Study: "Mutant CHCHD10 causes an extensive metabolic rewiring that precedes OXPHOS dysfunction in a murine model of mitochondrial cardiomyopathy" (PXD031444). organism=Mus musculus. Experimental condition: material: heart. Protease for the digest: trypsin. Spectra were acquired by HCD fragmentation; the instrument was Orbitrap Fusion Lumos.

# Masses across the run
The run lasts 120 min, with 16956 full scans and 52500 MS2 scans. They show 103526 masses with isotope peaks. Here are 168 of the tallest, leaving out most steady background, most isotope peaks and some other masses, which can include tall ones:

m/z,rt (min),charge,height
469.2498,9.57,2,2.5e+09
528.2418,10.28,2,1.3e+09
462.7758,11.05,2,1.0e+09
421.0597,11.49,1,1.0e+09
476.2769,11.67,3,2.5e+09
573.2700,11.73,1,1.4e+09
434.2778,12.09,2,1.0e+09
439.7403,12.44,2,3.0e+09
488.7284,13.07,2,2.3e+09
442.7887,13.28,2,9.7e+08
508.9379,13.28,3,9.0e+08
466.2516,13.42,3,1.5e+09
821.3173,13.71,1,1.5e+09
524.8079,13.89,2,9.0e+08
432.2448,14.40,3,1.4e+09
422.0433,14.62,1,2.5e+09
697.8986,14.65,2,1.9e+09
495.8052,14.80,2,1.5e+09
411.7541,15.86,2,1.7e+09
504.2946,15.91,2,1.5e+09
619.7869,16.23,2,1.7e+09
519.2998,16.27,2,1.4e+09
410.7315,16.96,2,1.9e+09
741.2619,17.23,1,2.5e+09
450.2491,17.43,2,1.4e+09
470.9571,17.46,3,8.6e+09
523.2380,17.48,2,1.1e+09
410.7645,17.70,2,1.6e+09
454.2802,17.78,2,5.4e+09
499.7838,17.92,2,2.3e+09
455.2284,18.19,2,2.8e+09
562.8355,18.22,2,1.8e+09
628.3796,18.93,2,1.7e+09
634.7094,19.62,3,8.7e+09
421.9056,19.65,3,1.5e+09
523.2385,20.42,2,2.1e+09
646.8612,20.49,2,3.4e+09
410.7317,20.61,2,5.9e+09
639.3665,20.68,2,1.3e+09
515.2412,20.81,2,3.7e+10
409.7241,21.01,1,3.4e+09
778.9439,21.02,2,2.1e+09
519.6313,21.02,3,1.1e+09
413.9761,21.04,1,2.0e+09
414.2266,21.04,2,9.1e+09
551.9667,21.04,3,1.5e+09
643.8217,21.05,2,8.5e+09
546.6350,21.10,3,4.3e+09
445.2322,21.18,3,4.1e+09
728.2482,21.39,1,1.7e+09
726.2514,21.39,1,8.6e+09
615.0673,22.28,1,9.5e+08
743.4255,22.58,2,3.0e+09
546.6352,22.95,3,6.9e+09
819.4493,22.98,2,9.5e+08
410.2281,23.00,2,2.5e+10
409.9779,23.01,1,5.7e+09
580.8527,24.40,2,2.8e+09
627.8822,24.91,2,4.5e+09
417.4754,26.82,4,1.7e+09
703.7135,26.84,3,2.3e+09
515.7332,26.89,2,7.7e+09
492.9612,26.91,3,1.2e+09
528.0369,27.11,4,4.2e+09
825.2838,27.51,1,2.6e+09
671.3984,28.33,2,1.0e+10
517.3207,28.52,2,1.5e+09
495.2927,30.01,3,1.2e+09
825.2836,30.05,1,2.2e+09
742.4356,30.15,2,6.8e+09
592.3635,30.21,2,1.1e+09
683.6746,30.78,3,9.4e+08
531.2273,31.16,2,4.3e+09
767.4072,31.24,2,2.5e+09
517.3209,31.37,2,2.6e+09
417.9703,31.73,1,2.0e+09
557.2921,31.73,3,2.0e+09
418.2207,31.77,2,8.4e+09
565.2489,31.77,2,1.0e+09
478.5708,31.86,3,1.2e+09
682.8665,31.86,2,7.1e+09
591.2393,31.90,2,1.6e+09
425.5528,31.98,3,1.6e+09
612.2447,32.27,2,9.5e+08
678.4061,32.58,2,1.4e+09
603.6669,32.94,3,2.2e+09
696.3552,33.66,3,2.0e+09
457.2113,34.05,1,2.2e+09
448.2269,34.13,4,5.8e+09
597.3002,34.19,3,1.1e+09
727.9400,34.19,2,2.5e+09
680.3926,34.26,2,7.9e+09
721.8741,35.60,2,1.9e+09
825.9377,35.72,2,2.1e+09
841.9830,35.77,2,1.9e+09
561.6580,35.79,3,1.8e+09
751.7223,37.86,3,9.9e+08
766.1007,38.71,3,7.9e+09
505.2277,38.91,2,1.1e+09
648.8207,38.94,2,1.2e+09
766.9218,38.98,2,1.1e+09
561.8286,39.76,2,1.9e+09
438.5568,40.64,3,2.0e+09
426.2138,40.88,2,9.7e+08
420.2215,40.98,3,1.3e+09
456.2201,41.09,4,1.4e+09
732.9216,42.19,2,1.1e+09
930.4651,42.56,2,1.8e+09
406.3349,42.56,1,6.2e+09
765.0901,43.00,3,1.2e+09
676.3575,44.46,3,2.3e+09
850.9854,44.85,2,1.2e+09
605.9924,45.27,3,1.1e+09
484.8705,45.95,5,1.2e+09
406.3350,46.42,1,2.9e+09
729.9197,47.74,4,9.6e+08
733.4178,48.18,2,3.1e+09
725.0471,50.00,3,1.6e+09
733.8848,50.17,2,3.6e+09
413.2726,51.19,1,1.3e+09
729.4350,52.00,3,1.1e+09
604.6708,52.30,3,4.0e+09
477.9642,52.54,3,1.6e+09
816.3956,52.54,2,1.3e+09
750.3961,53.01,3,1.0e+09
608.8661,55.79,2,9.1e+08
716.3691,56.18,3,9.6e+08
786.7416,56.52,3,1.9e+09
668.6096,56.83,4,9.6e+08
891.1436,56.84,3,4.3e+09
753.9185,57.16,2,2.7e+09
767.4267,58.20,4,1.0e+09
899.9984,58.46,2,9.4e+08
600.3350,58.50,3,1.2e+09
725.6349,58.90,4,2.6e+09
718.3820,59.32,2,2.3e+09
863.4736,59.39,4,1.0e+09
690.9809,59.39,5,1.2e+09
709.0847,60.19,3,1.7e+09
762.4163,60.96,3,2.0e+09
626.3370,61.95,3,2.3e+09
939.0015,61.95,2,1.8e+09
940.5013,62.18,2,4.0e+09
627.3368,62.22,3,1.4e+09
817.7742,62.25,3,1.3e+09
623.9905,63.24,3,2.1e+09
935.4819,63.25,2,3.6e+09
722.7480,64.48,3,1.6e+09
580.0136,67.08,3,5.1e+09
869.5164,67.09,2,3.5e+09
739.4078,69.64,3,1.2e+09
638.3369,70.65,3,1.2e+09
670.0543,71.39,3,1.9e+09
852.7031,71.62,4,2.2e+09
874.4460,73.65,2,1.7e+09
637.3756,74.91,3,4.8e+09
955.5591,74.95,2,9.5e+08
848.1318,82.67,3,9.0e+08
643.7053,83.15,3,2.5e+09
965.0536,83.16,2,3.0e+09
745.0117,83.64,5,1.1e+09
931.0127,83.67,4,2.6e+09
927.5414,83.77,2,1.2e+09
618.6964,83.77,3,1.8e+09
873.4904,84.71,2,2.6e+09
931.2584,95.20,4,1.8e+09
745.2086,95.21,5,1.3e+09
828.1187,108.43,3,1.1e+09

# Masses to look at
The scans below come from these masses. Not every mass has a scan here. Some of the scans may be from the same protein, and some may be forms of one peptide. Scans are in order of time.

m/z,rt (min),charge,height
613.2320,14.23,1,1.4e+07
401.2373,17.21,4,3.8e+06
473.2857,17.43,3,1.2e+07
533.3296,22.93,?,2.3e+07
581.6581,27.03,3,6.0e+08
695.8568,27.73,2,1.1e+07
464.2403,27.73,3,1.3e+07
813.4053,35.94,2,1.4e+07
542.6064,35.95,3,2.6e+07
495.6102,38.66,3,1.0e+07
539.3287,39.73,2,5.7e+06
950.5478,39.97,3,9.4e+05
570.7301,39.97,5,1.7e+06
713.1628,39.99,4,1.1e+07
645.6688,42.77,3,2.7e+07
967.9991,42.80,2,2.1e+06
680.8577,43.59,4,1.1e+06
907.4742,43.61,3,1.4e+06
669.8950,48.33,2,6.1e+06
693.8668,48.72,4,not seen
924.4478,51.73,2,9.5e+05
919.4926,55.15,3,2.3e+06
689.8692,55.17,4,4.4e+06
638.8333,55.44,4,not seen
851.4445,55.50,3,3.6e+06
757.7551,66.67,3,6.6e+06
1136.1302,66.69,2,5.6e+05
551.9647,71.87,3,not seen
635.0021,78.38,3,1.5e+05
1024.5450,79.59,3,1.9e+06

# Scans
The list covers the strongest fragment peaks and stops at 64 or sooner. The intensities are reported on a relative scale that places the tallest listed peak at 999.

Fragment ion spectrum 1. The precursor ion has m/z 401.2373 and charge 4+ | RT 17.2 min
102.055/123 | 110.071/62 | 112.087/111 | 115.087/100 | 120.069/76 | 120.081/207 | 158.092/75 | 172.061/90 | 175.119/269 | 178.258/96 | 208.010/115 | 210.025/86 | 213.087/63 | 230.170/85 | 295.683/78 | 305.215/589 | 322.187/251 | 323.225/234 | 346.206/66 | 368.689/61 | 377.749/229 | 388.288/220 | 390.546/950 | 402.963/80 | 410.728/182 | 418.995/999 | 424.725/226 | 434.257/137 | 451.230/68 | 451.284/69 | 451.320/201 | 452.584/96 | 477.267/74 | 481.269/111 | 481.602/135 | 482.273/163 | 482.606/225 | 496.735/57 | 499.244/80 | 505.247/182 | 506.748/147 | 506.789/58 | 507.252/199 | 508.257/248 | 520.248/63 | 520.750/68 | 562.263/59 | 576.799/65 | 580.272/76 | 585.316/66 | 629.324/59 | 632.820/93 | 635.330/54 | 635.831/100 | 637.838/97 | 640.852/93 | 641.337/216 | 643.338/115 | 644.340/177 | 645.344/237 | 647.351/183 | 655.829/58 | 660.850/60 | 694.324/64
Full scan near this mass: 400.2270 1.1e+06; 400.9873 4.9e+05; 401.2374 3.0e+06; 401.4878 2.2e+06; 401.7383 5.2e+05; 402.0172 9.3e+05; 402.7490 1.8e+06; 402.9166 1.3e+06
Proposed sequence: [TMTpro]-EREEFRK[TMTpro], 90%
Protein: LIM and calponin homology domains-containing protein 1 (Limch1, Q3UH68) (or a close relative)
Peak assignments: E immonium = 102.055, R-NH3 immonium = 112.087, F immonium = 120.081, b2^2 = 295.683, cleaved tag = 305.215, y3^2 = 377.749, b4^2 = 424.725, b1 = 434.257, y1 = 451.320, y5^2 = 506.789

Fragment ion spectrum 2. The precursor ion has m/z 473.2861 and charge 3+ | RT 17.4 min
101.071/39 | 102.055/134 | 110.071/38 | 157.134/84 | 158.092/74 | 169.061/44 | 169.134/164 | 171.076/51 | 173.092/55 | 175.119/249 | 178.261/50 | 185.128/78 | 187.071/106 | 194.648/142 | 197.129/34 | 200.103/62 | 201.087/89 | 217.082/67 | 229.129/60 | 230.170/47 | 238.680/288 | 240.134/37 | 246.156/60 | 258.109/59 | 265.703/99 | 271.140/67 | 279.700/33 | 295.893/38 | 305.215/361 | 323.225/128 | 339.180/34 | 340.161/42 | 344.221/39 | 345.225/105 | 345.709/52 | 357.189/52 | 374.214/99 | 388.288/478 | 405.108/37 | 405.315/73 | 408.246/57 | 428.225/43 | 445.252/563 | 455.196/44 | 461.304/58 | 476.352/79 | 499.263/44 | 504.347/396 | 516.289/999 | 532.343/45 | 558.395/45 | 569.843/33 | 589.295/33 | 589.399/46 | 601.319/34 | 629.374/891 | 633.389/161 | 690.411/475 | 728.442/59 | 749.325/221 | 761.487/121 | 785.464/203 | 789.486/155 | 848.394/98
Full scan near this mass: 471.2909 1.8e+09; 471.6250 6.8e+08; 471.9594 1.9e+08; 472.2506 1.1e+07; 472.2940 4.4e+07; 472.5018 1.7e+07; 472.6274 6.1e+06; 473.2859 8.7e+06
Proposed sequence: K[TMTpro]AEGVLAAQAR, 98%
Protein: Laminin subunit beta-2 (Lamb2, Q61292)
Peak assignments: Q immonium = 101.071, E immonium = 102.055, internal-LA-CO = 157.134, y1-NH3 = 158.092, internal-EG-H2O = 169.061, internal-AE-CO = 173.092, y1 = 175.119, internal-LA = 185.128, internal-EG = 187.071, internal-AQ = 200.103, internal-AE = 201.087, y2-NH3 = 229.129, y2 = 246.156, internal-AEG = 258.109, internal-AAQ = 271.140, cleaved tag = 305.215, b4^2 = 345.709, y3-NH3 = 357.189, y3 = 374.214, a1 = 405.315, y4-NH3 = 428.225, y4 = 445.252, a2 = 476.352, y5-NH3 = 499.263, b2 = 504.347, y5 = 516.289, y6 = 629.374, b3 = 633.389, b4 = 690.411, y7 = 728.442, a5 = 761.487, y8 = 785.464, b5 = 789.486

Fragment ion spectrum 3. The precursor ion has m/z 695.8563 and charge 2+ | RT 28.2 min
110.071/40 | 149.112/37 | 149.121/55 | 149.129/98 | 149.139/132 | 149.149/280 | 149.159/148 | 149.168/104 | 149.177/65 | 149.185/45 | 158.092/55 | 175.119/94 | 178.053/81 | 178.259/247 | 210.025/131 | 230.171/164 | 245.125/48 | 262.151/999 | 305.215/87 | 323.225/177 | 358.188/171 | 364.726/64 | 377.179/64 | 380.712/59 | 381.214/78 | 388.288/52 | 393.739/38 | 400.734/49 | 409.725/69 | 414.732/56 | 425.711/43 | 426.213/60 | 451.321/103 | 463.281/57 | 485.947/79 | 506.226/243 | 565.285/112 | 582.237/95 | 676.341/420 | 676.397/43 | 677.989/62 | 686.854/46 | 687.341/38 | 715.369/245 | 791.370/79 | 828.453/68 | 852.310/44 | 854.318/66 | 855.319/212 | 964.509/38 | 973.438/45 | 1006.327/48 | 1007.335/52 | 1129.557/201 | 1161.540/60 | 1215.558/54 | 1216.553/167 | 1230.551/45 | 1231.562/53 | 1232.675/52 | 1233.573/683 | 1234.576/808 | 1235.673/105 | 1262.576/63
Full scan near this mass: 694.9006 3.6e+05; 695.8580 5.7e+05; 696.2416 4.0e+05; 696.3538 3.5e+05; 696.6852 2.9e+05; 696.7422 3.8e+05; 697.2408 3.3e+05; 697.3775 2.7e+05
Proposed sequence: [TMTpro]-GTHDLWDSR, 99%
Protein: 1,4-alpha-glucan-branching enzyme (Gbe1, Q9D6Y9)
Peak assignments: H immonium = 110.071, y1-NH3 = 158.092, y1 = 175.119, y2-NH3 = 245.125, y2 = 262.151, cleaved tag = 305.215, b4^2 = 358.188, y3 = 377.179, b5^2 = 414.732, b2 = 463.281, b7^2 = 565.285, y5 = 676.341, prec-H2O^2 = 686.854, prec-NH3^2 = 687.341, b4 = 715.369, y6 = 791.370, b5 = 828.453, b7 = 1129.557

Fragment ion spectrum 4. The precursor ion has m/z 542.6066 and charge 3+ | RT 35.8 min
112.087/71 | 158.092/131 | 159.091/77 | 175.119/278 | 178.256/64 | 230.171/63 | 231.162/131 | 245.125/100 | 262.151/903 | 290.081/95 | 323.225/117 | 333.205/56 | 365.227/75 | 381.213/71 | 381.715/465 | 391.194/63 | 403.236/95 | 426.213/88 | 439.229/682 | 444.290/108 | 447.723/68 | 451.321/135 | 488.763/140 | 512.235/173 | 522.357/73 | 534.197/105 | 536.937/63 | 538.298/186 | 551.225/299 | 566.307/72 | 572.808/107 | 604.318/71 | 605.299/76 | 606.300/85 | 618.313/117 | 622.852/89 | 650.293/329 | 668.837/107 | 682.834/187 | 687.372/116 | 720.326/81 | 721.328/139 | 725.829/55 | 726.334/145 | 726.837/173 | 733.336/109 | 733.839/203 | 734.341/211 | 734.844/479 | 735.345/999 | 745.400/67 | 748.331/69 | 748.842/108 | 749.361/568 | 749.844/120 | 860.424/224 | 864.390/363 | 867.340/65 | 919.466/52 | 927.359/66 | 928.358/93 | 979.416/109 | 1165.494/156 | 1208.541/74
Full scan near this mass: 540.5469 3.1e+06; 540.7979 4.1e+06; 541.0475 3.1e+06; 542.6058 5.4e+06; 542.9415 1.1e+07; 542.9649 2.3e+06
Proposed sequence: [TMTpro]-RWDDVVC[Carbamidomethyl]ESR, 99%
Protein: Laminin subunit beta-2 (Lamb2, Q61292)
Peak assignments: R-NH3 immonium = 112.087, y1-NH3 = 158.092, W immonium = 159.091, y1 = 175.119, b1^2 = 231.162, y2-NH3 = 245.125, y2 = 262.151, internal-C[Carbamidomethyl]E = 290.081, b3^2 = 381.715, y3 = 391.194, b4^2 = 439.229, b5^2 = 488.763, y4-NH3 = 534.197, b6^2 = 538.298, y4 = 551.225, b7^2 = 618.313, y5 = 650.293, b8^2 = 682.834, b3-NH3 = 745.400, y6 = 749.361, b4-NH3 = 860.424, y7 = 864.390, y8 = 979.416, y9 = 1165.494

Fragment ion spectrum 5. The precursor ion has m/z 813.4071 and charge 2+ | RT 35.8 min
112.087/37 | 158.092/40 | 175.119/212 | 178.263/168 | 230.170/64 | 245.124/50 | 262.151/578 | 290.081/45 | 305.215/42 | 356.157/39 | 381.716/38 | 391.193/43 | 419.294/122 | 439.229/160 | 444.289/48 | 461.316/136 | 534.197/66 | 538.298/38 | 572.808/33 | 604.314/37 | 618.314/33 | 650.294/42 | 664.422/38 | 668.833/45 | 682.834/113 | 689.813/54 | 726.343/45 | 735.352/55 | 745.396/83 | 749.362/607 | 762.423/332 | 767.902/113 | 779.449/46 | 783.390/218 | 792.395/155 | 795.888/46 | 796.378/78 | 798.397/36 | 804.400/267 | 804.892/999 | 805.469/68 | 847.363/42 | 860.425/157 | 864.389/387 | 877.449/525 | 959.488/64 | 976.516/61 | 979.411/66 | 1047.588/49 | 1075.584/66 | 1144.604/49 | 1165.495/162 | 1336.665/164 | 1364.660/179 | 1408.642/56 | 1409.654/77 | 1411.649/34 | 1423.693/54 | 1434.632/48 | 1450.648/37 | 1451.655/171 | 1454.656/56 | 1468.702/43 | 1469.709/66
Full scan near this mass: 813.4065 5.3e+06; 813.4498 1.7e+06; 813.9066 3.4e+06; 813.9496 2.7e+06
The same neutral mass as scan 4, in a different charge state and at about the same time. Shared peaks include scan 4's y1, y2, y3, y5, y6, y7, y8 and y9.
Proposed sequence: [TMTpro]-RWDDVVC[Carbamidomethyl]ESR, 99%
Protein: Laminin subunit beta-2 (Lamb2, Q61292)
Peak assignments: R-NH3 immonium = 112.087, y1-NH3 = 158.092, y1 = 175.119, y2-NH3 = 245.124, y2 = 262.151, internal-C[Carbamidomethyl]E = 290.081, cleaved tag = 305.215, y3 = 391.193, b1 = 461.316, y4-NH3 = 534.197, b6^2 = 538.298, b7^2 = 618.314, y5 = 650.294, b8^2 = 682.834, b9^2 = 726.343, b3-NH3 = 745.396, y6 = 749.362, b3 = 762.423, prec-H2O^2 = 804.400, prec-NH3^2 = 804.892, y7-NH3 = 847.363, b4-NH3 = 860.425, y7 = 864.389, b4 = 877.449, b5-NH3 = 959.488, b5 = 976.516, y8 = 979.411, a6 = 1047.588, b6 = 1075.584, y9 = 1165.495, a8 = 1336.665, b8 = 1364.660

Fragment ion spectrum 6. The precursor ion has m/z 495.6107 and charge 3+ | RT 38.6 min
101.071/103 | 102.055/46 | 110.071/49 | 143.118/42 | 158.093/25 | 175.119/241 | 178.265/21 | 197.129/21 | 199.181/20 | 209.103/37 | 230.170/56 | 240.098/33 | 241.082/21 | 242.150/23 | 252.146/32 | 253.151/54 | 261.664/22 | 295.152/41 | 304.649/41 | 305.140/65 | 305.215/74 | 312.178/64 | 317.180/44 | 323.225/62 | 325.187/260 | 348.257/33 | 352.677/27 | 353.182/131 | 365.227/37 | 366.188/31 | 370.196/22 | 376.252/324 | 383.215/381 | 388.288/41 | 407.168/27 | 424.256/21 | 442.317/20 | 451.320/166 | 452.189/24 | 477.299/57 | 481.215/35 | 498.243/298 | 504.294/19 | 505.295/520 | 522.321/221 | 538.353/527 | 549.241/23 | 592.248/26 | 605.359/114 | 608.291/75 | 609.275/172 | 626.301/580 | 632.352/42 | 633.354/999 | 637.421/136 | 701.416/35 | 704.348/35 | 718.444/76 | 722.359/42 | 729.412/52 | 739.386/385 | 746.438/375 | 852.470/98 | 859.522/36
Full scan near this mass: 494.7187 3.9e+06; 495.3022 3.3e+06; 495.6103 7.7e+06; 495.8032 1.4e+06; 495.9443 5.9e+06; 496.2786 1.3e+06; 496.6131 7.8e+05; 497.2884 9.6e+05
Proposed sequence: [TMTpro]-AEQLLQDAHR, 99%
Protein: Laminin subunit beta-2 (Lamb2, Q61292)
Peak assignments: Q immonium = 101.071, E immonium = 102.055, H immonium = 110.071, y1-NH3 = 158.093, y1 = 175.119, internal-AH = 209.103, internal-QL = 242.150, y2-NH3 = 295.152, y5-H2O^2 = 304.649, y5-NH3^2 = 305.140, cleaved tag = 305.215, y2 = 312.178, a1 = 348.257, y3-NH3 = 366.188, y6^2 = 370.196, b1 = 376.252, y3 = 383.215, internal-QDAH = 452.189, a2 = 477.299, y4-NH3 = 481.215, y4 = 498.243, b2 = 505.295, a3 = 605.359, y5-H2O = 608.291, y5-NH3 = 609.275, y5 = 626.301, b3 = 633.354, a4 = 718.444, y6-NH3 = 722.359, b4-NH3 = 729.412, y6 = 739.386, b4 = 746.438, y7 = 852.470, b5 = 859.522

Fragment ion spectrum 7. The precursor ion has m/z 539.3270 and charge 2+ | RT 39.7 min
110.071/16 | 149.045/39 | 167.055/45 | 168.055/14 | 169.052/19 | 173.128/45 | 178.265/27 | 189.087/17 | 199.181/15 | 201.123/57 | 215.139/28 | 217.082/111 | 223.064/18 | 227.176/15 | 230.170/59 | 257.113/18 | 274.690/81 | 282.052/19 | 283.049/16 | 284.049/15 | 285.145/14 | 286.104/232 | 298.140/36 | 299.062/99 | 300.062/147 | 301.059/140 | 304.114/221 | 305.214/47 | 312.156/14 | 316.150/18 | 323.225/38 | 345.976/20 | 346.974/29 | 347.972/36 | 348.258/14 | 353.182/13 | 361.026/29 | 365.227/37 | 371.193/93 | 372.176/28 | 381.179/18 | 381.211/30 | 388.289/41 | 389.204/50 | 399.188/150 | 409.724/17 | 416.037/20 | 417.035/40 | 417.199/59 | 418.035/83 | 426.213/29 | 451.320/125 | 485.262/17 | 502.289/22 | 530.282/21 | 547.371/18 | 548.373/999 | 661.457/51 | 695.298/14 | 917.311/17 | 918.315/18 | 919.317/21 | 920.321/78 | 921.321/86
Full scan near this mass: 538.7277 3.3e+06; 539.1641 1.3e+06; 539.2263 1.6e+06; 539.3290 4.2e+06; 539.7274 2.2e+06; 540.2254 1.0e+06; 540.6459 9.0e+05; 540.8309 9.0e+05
Proposed sequence: TDSLLPK[TMTpro], 95%
Protein: Large ribosomal subunit protein uL1m (Mrpl1, Q99N96)
Peak assignments: internal-SL-CO = 173.128, a2 = 189.087, internal-LL-CO = 199.181, internal-SL = 201.123, b2 = 217.082, internal-LL = 227.176, b3-H2O = 286.104, internal-DSL-H2O = 298.140, b3 = 304.114, cleaved tag = 305.214, internal-DSL = 316.150, a4 = 389.204, b4-H2O = 399.188, b4 = 417.199, y1 = 451.320, a5 = 502.289, b5 = 530.282, y2 = 548.373, y3 = 661.457

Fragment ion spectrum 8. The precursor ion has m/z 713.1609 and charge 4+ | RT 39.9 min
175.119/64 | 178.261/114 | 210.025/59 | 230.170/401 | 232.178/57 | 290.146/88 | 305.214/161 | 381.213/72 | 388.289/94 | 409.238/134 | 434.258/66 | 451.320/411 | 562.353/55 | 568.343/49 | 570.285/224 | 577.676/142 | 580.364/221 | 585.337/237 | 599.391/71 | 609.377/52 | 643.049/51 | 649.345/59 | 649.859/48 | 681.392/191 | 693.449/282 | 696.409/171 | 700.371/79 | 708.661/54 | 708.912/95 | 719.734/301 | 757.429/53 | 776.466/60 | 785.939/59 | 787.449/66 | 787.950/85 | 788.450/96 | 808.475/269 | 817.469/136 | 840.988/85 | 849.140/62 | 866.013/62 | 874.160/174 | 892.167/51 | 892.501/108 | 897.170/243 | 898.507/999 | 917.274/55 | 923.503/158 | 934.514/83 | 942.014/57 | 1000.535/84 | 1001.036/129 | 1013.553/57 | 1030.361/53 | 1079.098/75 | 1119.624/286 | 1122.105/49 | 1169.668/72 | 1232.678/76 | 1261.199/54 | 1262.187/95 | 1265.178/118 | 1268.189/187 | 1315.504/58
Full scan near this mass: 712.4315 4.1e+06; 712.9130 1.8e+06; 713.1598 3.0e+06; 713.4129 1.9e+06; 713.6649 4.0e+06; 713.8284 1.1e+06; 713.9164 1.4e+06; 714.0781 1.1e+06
Proposed sequence: [TMTpro]-EK[TMTpro]TSDEK[TMTpro]PVDDIEK[TMTpro], 99%
Protein: Large ribosomal subunit protein uL1m (Mrpl1, Q99N96)
Peak assignments: cleaved tag = 305.214, b1 = 434.258, y1 = 451.320, y2-H2O = 562.353, b7^3 = 577.676, y2 = 580.364, b5^2 = 585.337, b9^3 = 643.049, b6^2 = 649.859, b10^3 = 681.392, y3 = 693.449, prec-H2O^4 = 708.661, prec-NH3^4 = 708.912, b11^3 = 719.734, b12^3 = 757.429, y8^2 = 776.466, y4 = 808.475, y9^2 = 840.988, b7^2 = 866.013, y10^2 = 898.507, y5 = 923.503, y11^2 = 942.014, b11^2 = 1079.098, y7 = 1119.624, b5 = 1169.668

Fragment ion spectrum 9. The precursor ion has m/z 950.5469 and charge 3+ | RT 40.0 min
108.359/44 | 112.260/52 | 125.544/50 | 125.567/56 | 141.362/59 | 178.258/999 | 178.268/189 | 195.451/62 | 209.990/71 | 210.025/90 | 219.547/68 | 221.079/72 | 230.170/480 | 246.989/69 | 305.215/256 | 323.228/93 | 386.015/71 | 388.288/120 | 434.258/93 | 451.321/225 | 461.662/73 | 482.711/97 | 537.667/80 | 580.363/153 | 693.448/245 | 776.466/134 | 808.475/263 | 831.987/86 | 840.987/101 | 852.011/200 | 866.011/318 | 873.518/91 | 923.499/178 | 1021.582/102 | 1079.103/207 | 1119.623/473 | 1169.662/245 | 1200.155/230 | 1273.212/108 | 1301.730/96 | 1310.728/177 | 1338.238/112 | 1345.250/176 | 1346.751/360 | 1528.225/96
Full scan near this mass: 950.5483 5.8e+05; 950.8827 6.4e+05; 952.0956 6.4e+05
The same neutral mass as scan 8, in a different charge state and at about the same time. The peaks in common include scan 8's y1, y2, y3, y4, y5, y7, y8^2 and y9^2.
Proposed sequence: [TMTpro]-EK[TMTpro]TSDEK[TMTpro]PVDDIEK[TMTpro], 99%
Protein: Large ribosomal subunit protein uL1m (Mrpl1, Q99N96)
Peak assignments: cleaved tag = 305.215, b1 = 434.258, y1 = 451.321, y2 = 580.363, y3 = 693.448, y8^2 = 776.466, y4 = 808.475, y9-H2O^2 = 831.987, y9^2 = 840.987, b7^2 = 866.011, y5 = 923.499, b10^2 = 1021.582, b11^2 = 1079.103, y7 = 1119.623, b5 = 1169.662, b13^2 = 1200.155

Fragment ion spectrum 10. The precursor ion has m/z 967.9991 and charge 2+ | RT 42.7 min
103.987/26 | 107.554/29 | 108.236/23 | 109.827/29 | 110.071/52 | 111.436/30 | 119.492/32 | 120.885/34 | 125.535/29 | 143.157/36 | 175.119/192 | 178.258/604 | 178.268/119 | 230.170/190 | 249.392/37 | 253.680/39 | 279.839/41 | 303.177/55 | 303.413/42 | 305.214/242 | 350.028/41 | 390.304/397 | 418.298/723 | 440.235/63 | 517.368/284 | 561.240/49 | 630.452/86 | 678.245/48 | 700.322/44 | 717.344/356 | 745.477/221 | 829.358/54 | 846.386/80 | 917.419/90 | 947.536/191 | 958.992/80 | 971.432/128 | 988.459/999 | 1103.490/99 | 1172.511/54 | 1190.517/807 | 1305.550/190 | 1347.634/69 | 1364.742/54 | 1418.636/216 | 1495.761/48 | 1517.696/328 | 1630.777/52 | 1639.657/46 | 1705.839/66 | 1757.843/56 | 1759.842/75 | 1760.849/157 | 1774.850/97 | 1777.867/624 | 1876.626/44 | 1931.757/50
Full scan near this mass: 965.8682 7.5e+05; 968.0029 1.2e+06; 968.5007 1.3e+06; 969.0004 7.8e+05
Proposed sequence: [TMTpro]-IVLDSDAAEYGGHQR, 99%
Protein: 1,4-alpha-glucan-branching enzyme (Gbe1, Q9D6Y9)
Peak assignments: H immonium = 110.071, y1 = 175.119, y2 = 303.177, cleaved tag = 305.214, a1 = 390.304, b1 = 418.298, y3 = 440.235, b2 = 517.368, b3 = 630.452, y6-NH3 = 700.322, y6 = 717.344, b4 = 745.477, y7-NH3 = 829.358, y7 = 846.386, y8 = 917.419, b6 = 947.536, prec-H2O^2 = 958.992, y9-NH3 = 971.432, y9 = 988.459, y10 = 1103.490, y11-H2O = 1172.511, y11 = 1190.517, y12 = 1305.550, y13 = 1418.636, b12 = 1495.761, y14 = 1517.696

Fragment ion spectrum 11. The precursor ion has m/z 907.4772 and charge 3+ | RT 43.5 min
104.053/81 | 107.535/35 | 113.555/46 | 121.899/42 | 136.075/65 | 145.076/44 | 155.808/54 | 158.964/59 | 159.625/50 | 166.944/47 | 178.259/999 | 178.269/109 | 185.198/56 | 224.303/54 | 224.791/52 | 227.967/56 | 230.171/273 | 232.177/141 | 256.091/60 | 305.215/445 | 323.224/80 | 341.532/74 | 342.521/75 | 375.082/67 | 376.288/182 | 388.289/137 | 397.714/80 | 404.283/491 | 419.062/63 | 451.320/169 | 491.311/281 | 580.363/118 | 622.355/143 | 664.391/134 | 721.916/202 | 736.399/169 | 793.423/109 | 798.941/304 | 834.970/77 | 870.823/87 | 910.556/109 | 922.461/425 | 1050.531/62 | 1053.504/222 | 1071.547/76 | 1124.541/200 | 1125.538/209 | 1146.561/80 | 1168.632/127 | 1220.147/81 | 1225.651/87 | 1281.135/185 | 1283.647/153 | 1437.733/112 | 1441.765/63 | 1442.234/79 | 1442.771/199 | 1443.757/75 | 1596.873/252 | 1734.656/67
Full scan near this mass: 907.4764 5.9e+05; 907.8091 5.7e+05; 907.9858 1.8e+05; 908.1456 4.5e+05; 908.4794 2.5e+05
Proposed sequence: [TMTpro]-VSMNGEMAPGDEEGK[TMTpro]EK[TMTpro], 99%
Protein: LIM and calponin homology domains-containing protein 1 (Limch1, Q3UH68)
Peak assignments: M immonium = 104.053, cleaved tag = 305.215, a1 = 376.288, b1 = 404.283, y1 = 451.320, b2 = 491.311, y2 = 580.363, b3 = 622.355, y6^2 = 664.391, b4 = 736.399, b5 = 793.423, y9^2 = 798.941, b6 = 922.461, b7 = 1053.504, b8 = 1124.541, b8 13C = 1125.538, y9 = 1596.873

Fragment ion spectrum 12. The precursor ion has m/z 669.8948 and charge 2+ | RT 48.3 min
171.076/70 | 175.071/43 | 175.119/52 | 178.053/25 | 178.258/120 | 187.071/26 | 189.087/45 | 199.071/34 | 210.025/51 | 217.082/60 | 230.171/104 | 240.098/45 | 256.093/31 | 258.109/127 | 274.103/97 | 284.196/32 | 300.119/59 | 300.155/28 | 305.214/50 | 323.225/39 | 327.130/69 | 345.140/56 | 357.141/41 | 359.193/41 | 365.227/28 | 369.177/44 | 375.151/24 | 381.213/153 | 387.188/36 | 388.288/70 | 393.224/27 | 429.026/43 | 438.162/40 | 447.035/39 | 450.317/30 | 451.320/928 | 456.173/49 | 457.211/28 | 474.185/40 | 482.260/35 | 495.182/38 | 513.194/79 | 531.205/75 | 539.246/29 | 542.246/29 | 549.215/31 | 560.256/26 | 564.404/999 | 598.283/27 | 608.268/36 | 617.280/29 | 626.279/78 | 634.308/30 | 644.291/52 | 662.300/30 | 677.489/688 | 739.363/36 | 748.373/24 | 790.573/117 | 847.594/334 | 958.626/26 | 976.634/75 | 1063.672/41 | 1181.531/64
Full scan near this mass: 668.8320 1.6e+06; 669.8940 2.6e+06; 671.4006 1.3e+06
Proposed sequence: SSTSEGLLLK[TMTpro], 99%
Protein: Large ribosomal subunit protein uL1m (Mrpl1, Q99N96)
Peak assignments: internal-ST-H2O = 171.076, b2 = 175.071, internal-EG = 187.071, internal-ST = 189.087, internal-SE-H2O = 199.071, internal-SE = 217.082, internal-SEG-H2O = 256.093, b3-H2O = 258.109, internal-SEG = 274.103, internal-GLL = 284.196, internal-EGL = 300.155, cleaved tag = 305.214, b4-H2O = 345.140, internal-TSEG = 375.151, internal-SEGL = 387.188, y1 = 451.320, b5-H2O = 474.185, b6-H2O = 531.205, b6 = 549.215, y2 = 564.404, a7 = 634.308, b7-H2O = 644.291, b7 = 662.300, y3 = 677.489, y4 = 790.573, y5 = 847.594, y6-H2O = 958.626, y6 = 976.634, y7 = 1063.672

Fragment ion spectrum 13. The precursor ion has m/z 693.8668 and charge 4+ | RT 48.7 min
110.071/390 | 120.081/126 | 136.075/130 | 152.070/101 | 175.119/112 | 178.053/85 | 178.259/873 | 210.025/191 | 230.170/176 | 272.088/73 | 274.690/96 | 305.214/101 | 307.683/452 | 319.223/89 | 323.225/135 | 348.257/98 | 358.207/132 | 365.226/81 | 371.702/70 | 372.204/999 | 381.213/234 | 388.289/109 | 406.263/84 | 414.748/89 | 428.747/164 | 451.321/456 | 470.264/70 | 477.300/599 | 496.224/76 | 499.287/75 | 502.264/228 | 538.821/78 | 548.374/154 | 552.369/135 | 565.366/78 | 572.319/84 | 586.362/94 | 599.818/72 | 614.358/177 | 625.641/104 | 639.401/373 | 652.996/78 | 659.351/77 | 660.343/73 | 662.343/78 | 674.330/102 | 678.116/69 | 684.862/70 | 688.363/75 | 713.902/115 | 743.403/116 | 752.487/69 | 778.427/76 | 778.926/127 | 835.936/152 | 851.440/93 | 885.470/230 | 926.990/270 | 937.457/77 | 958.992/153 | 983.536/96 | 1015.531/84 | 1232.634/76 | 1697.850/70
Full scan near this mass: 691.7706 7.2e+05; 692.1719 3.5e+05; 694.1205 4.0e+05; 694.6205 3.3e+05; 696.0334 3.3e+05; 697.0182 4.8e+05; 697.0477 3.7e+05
Proposed sequence: [TMTpro]-TAHEIM[Oxidation]VDEERQNFLSTK[TMTpro], 99%
Protein: Large ribosomal subunit protein uL1m (Mrpl1, Q99N96)
Peak assignments: H immonium = 110.071, F immonium = 120.081, cleaved tag = 305.214, b3^2 = 307.683, b4^2 = 372.204, b1 = 406.263, b5^2 = 428.747, y1 = 451.321, b2 = 477.300, b6^2 = 502.264, y2 = 552.369, a3 = 586.362, b3 = 614.358, y3 = 639.401, b14^3 = 674.330, y9^2 = 713.902, b4 = 743.403, y4 = 752.487, y10^2 = 778.427, y10^2 13C = 778.926, y11^2 = 835.936, y12^2 = 885.470, y13-CH4SO^2 = 926.990, b13^2 = 937.457, y13^2 = 958.992, y14-CH4SO^2 = 983.536, y14^2 = 1015.531

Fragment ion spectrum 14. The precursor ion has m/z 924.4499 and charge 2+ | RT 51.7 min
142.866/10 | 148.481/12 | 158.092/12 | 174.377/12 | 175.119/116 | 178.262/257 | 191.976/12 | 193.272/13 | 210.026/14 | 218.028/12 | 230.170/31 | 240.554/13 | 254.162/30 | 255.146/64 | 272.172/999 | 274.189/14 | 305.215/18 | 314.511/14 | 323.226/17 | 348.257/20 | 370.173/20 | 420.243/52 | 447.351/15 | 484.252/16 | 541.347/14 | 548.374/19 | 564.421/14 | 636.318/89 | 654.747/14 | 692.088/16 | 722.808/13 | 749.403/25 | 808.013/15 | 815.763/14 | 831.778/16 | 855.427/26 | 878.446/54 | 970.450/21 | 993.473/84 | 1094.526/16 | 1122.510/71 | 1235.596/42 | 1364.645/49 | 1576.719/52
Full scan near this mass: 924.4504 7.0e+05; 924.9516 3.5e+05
Proposed sequence: [TMTpro]-DTDLEDELEPDPR, 99%
Protein: Vitamin K-dependent protein C (Proc, P33587)
Peak assignments: y1-NH3 = 158.092, y1 = 175.119, y2-H2O = 254.162, y2-NH3 = 255.146, y2 = 272.172, cleaved tag = 305.215, y3-NH3 = 370.173, b1 = 420.243, y4 = 484.252, b3 = 636.318, b4 = 749.403, y7 = 855.427, b5 = 878.446, y8 = 970.450, b6 = 993.473, a7 = 1094.526, b7 = 1122.510, b8 = 1235.596, b9 = 1364.645, b11 = 1576.719

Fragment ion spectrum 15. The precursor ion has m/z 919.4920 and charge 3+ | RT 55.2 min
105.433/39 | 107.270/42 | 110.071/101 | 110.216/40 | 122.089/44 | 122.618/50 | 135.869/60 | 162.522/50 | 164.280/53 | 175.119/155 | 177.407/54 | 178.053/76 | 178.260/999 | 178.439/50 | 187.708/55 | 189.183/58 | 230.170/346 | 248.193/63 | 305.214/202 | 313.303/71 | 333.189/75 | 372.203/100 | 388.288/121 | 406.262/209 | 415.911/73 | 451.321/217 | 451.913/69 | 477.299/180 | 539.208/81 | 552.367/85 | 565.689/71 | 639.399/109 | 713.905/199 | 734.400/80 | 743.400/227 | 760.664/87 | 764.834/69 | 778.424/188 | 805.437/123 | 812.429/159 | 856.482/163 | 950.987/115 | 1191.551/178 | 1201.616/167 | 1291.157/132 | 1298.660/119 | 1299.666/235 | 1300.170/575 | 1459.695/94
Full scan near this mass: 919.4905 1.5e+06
Against scan 13, this peptide measures about 15.98 Da lighter. Recurring here: that scan's b2, b4, b4^2, y1, y2, y3, y9^2 and y10^2. Shifted by that mass, divided by the ion's charge: that scan's y13^2 to 950.987.
Proposed sequence: [TMTpro]-TAHEIMVDEERQNFLSTK[TMTpro], 99%
Protein: Large ribosomal subunit protein uL1m (Mrpl1, Q99N96)
Peak assignments: H immonium = 110.071, cleaved tag = 305.214, b4^2 = 372.203, b1 = 406.262, y1 = 451.321, b2 = 477.299, y2 = 552.367, y3 = 639.399, y9^2 = 713.905, b4 = 743.400, y10^2 = 778.424, b5 = 856.482, y13^2 = 950.987, b8 = 1201.616, b10 = 1459.695

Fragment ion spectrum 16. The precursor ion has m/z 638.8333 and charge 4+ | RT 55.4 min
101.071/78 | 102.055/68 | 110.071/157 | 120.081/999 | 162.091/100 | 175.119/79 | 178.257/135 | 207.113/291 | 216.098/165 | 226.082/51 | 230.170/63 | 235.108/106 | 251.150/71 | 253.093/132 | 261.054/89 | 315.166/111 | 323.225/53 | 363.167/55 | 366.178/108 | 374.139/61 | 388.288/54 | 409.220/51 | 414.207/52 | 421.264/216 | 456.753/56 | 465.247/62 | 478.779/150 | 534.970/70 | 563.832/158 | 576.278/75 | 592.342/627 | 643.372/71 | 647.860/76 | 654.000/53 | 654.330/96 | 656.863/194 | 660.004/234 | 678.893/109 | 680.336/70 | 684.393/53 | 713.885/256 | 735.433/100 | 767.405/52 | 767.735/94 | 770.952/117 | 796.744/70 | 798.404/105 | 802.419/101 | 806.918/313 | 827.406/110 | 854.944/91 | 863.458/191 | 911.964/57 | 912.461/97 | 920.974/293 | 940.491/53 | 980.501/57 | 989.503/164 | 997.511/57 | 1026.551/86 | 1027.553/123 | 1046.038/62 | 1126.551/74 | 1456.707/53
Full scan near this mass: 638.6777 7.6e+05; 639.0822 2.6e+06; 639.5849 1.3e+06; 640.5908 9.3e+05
Proposed sequence: FSQVLHDIGENEGGIDK[TMTpro]FSR, 99%
Protein: 1,4-alpha-glucan-branching enzyme (Gbe1, Q9D6Y9)
Peak assignments: Q immonium = 101.071, E immonium = 102.055, H immonium = 110.071, F immonium = 120.081, y1 = 175.119, a2 = 207.113, internal-SQ = 216.098, b2 = 235.108, internal-LH = 251.150, internal-HD = 253.093, internal-SQV = 315.166, b3 = 363.167, internal-LHD = 366.178, y3 = 409.220, b7^2 = 414.207, y4^2 = 421.264, internal-VLHD = 465.247, y5^2 = 478.779, y7^2 = 563.832, y8^2 = 592.342, y9-H2O^2 = 647.860, y9^2 = 656.863, y15^3 = 660.004, y10^2 = 713.885, y12-NH3^2 = 798.404, y19^3 = 802.419, y12^2 = 806.918, b7 = 827.406, y13-NH3^2 = 854.944, y13^2 = 863.458, y14-H2O^2 = 911.964, y14-NH3^2 = 912.461, y14^2 = 920.974, b8 = 940.491, y15^2 = 989.503, b9 = 997.511, y16^2 = 1046.038, b10 = 1126.551

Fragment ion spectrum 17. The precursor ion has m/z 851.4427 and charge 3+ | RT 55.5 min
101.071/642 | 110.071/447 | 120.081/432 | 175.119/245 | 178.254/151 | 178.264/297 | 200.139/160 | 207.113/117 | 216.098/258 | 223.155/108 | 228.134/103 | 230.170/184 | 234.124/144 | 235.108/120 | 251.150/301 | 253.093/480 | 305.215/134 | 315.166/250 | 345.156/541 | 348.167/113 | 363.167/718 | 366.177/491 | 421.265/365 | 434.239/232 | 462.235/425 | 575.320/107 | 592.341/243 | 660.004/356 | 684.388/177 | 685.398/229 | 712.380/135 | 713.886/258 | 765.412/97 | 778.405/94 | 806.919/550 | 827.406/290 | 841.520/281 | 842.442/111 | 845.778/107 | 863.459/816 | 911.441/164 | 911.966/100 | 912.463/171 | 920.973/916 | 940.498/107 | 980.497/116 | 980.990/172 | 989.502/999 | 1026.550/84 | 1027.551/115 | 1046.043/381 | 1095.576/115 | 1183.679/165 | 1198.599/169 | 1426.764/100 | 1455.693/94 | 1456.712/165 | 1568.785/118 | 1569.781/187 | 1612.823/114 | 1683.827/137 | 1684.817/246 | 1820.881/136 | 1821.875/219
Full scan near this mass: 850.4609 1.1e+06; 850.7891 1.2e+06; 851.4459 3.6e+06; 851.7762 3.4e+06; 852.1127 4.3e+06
The same neutral mass as scan 16, at another charge and at about the same time. Shared peaks include that scan's y4^2, y8^2, y10^2, y12^2, y13^2, y14^2, y15^2 and y16^2.
Proposed sequence: FSQVLHDIGENEGGIDK[TMTpro]FSR, 99%
Protein: 1,4-alpha-glucan-branching enzyme (Gbe1, Q9D6Y9)
Peak assignments: Q immonium = 101.071, H immonium = 110.071, F immonium = 120.081, y1 = 175.119, internal-QV-CO = 200.139, a2 = 207.113, internal-SQ = 216.098, internal-LH-CO = 223.155, internal-QV = 228.134, b2 = 235.108, internal-LH = 251.150, internal-HD = 253.093, cleaved tag = 305.215, internal-SQV = 315.166, b3-H2O = 345.156, b3 = 363.167, internal-LHD = 366.177, y4^2 = 421.265, a4 = 434.239, b4 = 462.235, b5 = 575.320, y8^2 = 592.341, a6 = 684.388, b6 = 712.380, y10^2 = 713.886, y11^2 = 778.405, y12^2 = 806.919, b7 = 827.406, y4 = 841.520, y13^2 = 863.459, y14-H2O^2 = 911.966, y14-NH3^2 = 912.463, y14^2 = 920.973, b8 = 940.498, y15-NH3^2 = 980.990, y15^2 = 989.502, y16^2 = 1046.043, y17^2 = 1095.576, y8 = 1183.679, y10 = 1426.764, y12 = 1612.823

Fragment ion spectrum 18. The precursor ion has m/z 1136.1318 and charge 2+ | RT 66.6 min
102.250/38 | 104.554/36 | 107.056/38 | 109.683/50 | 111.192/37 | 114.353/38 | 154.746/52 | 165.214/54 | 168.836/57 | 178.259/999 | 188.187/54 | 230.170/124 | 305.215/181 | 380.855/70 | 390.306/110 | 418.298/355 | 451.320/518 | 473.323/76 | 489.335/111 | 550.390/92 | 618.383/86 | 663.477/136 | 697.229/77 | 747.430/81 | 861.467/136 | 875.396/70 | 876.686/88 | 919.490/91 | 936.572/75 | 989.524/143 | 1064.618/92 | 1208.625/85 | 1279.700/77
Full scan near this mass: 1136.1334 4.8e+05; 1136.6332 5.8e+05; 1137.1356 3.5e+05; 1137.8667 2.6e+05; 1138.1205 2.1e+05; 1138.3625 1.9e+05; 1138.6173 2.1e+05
Proposed sequence: [TMTpro]-IAEENGAAFAGGTDLVK[TMTpro], 99%
Protein: Large ribosomal subunit protein uL1m (Mrpl1, Q99N96)
Peak assignments: cleaved tag = 305.215, a1 = 390.306, b1 = 418.298, y1 = 451.320, b2 = 489.335, y2 = 550.390, b3 = 618.383, y3 = 663.477, b4 = 747.430, b5 = 861.467, y6 = 936.572, b7 = 989.524, y8 = 1064.618

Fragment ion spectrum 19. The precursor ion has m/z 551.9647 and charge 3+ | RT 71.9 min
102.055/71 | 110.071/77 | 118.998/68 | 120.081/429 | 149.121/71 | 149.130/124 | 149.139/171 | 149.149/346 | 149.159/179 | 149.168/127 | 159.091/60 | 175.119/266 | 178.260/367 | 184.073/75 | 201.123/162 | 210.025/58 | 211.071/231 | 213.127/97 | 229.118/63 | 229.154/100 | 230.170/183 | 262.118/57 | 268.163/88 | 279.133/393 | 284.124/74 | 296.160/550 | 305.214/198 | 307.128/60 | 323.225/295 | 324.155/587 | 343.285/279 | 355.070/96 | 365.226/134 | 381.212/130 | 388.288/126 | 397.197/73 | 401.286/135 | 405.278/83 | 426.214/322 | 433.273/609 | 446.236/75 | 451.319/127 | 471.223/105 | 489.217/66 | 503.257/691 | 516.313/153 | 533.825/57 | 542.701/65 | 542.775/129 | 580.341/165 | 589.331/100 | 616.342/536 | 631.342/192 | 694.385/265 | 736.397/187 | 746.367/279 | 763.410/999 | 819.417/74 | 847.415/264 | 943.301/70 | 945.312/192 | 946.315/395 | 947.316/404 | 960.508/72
Proposed sequence: [TMTpro]-QFNLTDDDLLR, 99%
Protein: 1,4-alpha-glucan-branching enzyme (Gbe1, Q9D6Y9)
Peak assignments: F immonium = 120.081, y1 = 175.119, cleaved tag = 305.214, y3 = 401.286, a1 = 405.278, b1 = 433.273, y4 = 516.313, b2 = 580.341, y5 = 631.342, b3 = 694.385, y6 = 746.367, y7 = 847.415, y8 = 960.508

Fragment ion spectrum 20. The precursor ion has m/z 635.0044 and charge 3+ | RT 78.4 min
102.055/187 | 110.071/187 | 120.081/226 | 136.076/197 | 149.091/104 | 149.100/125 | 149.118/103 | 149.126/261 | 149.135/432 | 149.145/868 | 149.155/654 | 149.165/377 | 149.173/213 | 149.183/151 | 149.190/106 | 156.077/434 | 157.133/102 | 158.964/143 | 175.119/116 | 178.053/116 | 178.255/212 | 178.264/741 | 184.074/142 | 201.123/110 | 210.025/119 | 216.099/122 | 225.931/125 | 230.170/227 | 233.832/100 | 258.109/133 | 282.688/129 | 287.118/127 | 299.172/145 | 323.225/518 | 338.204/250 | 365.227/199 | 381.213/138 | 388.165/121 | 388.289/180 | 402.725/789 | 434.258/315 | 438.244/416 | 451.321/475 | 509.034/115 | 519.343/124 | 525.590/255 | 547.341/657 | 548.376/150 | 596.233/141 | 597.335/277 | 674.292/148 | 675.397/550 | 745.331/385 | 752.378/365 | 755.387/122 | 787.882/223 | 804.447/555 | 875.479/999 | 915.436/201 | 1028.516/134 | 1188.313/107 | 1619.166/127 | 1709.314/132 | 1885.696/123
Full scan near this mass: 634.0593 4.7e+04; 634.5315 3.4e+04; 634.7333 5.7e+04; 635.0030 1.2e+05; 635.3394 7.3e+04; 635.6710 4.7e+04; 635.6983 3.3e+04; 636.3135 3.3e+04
Proposed sequence: [TMTpro]-EIQEAIAVANATTMH, 99%
Protein: Transcriptional regulator QRICH1 (Qrich1, Q3UA37)
Peak assignments: E immonium = 102.055, H immonium = 110.071, y1 = 156.077, y2 = 287.118, y3 = 388.165, b1 = 434.258, a2 = 519.343, b2 = 547.341, y6 = 674.292, b3 = 675.397, y7 = 745.331, b4 = 804.447, b5 = 875.479, y9 = 915.436, y10 = 1028.516

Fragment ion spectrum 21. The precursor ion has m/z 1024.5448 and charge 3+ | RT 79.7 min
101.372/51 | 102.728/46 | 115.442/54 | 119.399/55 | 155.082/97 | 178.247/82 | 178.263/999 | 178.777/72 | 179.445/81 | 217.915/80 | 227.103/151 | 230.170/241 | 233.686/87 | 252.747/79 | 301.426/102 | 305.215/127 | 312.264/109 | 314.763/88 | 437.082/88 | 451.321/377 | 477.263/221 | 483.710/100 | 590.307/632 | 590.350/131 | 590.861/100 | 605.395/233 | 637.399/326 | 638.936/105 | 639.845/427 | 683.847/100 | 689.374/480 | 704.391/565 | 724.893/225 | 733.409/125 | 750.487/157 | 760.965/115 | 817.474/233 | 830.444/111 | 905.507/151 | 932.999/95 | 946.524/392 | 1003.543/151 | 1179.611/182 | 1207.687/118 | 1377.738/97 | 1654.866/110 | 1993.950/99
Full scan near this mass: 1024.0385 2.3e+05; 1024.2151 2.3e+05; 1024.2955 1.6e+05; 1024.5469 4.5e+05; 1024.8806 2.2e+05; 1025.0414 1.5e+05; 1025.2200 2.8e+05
Proposed sequence: [TMTpro]-NRAPTGYDVVAQTADGVDADLWK[TMTpro] via the M+1 peak, 90%
Protein: Multivesicular body subunit 12B (Mvb12b, Q6KAU4)
Peak assignments: cleaved tag = 305.215, y1 = 451.321, b8^2 = 590.307, y2 = 637.399, b9^2 = 639.845, b10^2 = 689.374, b11^2 = 724.893, y3 = 750.487, b13-H2O^2 = 830.444, y15^2 = 946.524, b8 = 1179.611, y8 = 1207.687, b10 = 1377.738

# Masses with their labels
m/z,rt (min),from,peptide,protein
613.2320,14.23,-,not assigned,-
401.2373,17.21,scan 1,[TMTpro]-EREEFRK[TMTpro],Limch1 (or a close relative)
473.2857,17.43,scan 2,K[TMTpro]AEGVLAAQAR,Lamb2
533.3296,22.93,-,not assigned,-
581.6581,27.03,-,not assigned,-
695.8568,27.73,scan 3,[TMTpro]-GTHDLWDSR,Gbe1
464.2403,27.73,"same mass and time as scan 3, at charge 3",[TMTpro]-GTHDLWDSR,Gbe1
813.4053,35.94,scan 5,[TMTpro]-RWDDVVC[Carbamidomethyl]ESR,Lamb2
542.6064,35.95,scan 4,[TMTpro]-RWDDVVC[Carbamidomethyl]ESR,Lamb2
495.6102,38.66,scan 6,[TMTpro]-AEQLLQDAHR,Lamb2
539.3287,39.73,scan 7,TDSLLPK[TMTpro],Mrpl1
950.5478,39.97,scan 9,[TMTpro]-EK[TMTpro]TSDEK[TMTpro]PVDDIEK[TMTpro],Mrpl1
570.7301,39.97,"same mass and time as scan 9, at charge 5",[TMTpro]-EK[TMTpro]TSDEK[TMTpro]PVDDIEK[TMTpro],Mrpl1
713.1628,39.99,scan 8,[TMTpro]-EK[TMTpro]TSDEK[TMTpro]PVDDIEK[TMTpro],Mrpl1
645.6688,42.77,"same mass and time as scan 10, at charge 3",[TMTpro]-IVLDSDAAEYGGHQR,Gbe1
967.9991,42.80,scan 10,[TMTpro]-IVLDSDAAEYGGHQR,Gbe1
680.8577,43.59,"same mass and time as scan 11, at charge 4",[TMTpro]-VSMNGEMAPGDEEGK[TMTpro]EK[TMTpro],Limch1
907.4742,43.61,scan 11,[TMTpro]-VSMNGEMAPGDEEGK[TMTpro]EK[TMTpro],Limch1
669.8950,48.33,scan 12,SSTSEGLLLK[TMTpro],Mrpl1
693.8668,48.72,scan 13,[TMTpro]-TAHEIM[Oxidation]VDEERQNFLSTK[TMTpro],Mrpl1
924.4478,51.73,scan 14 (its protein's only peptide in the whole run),[TMTpro]-DTDLEDELEPDPR,Proc (rests on one peptide)
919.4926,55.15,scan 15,[TMTpro]-TAHEIMVDEERQNFLSTK[TMTpro],Mrpl1
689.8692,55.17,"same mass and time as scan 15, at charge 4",[TMTpro]-TAHEIMVDEERQNFLSTK[TMTpro],Mrpl1
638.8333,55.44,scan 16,FSQVLHDIGENEGGIDK[TMTpro]FSR,Gbe1
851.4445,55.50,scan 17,FSQVLHDIGENEGGIDK[TMTpro]FSR,Gbe1
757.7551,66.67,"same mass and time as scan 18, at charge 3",[TMTpro]-IAEENGAAFAGGTDLVK[TMTpro],Mrpl1
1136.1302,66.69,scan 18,[TMTpro]-IAEENGAAFAGGTDLVK[TMTpro],Mrpl1
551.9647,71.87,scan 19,[TMTpro]-QFNLTDDDLLR,Gbe1
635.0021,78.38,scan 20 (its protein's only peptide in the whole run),[TMTpro]-EIQEAIAVANATTMH,Qrich1 (rests on one peptide)
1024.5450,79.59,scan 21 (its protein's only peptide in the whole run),[TMTpro]-NRAPTGYDVVAQTADGVDADLWK[TMTpro] via the M+1 peak,Mvb12b (rests on one peptide)

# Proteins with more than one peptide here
- Scans 1 and 11: 2 peptides of LIM and calponin homology domains-containing protein 1 (Limch1, Q3UH68). These scans cover residues 290-296 and 560-576 of its 1057 residues. 1 of the peptides could also come from a close relative.
- Scans 2, 4, 5 and 6: 3 peptides of Laminin subunit beta-2 (Lamb2, Q61292). These scans cover residues 199-208, 1584-1593 and 1721-1731 of its 1799 residues.
- Scans 3, 10, 16, 17 and 19: 4 peptides of 1,4-alpha-glucan-branching enzyme (Gbe1, Q9D6Y9). These scans cover residues 52-71, 317-325, 566-576 and 648-662 of its 702 residues.
- Scans 7, 8, 9, 12, 13, 15 and 18: 5 peptides of Large ribosomal subunit protein uL1m (Mrpl1, Q99N96). These scans cover residues 63-76, 174-190, 244-261 and 302-318 of its 336 residues.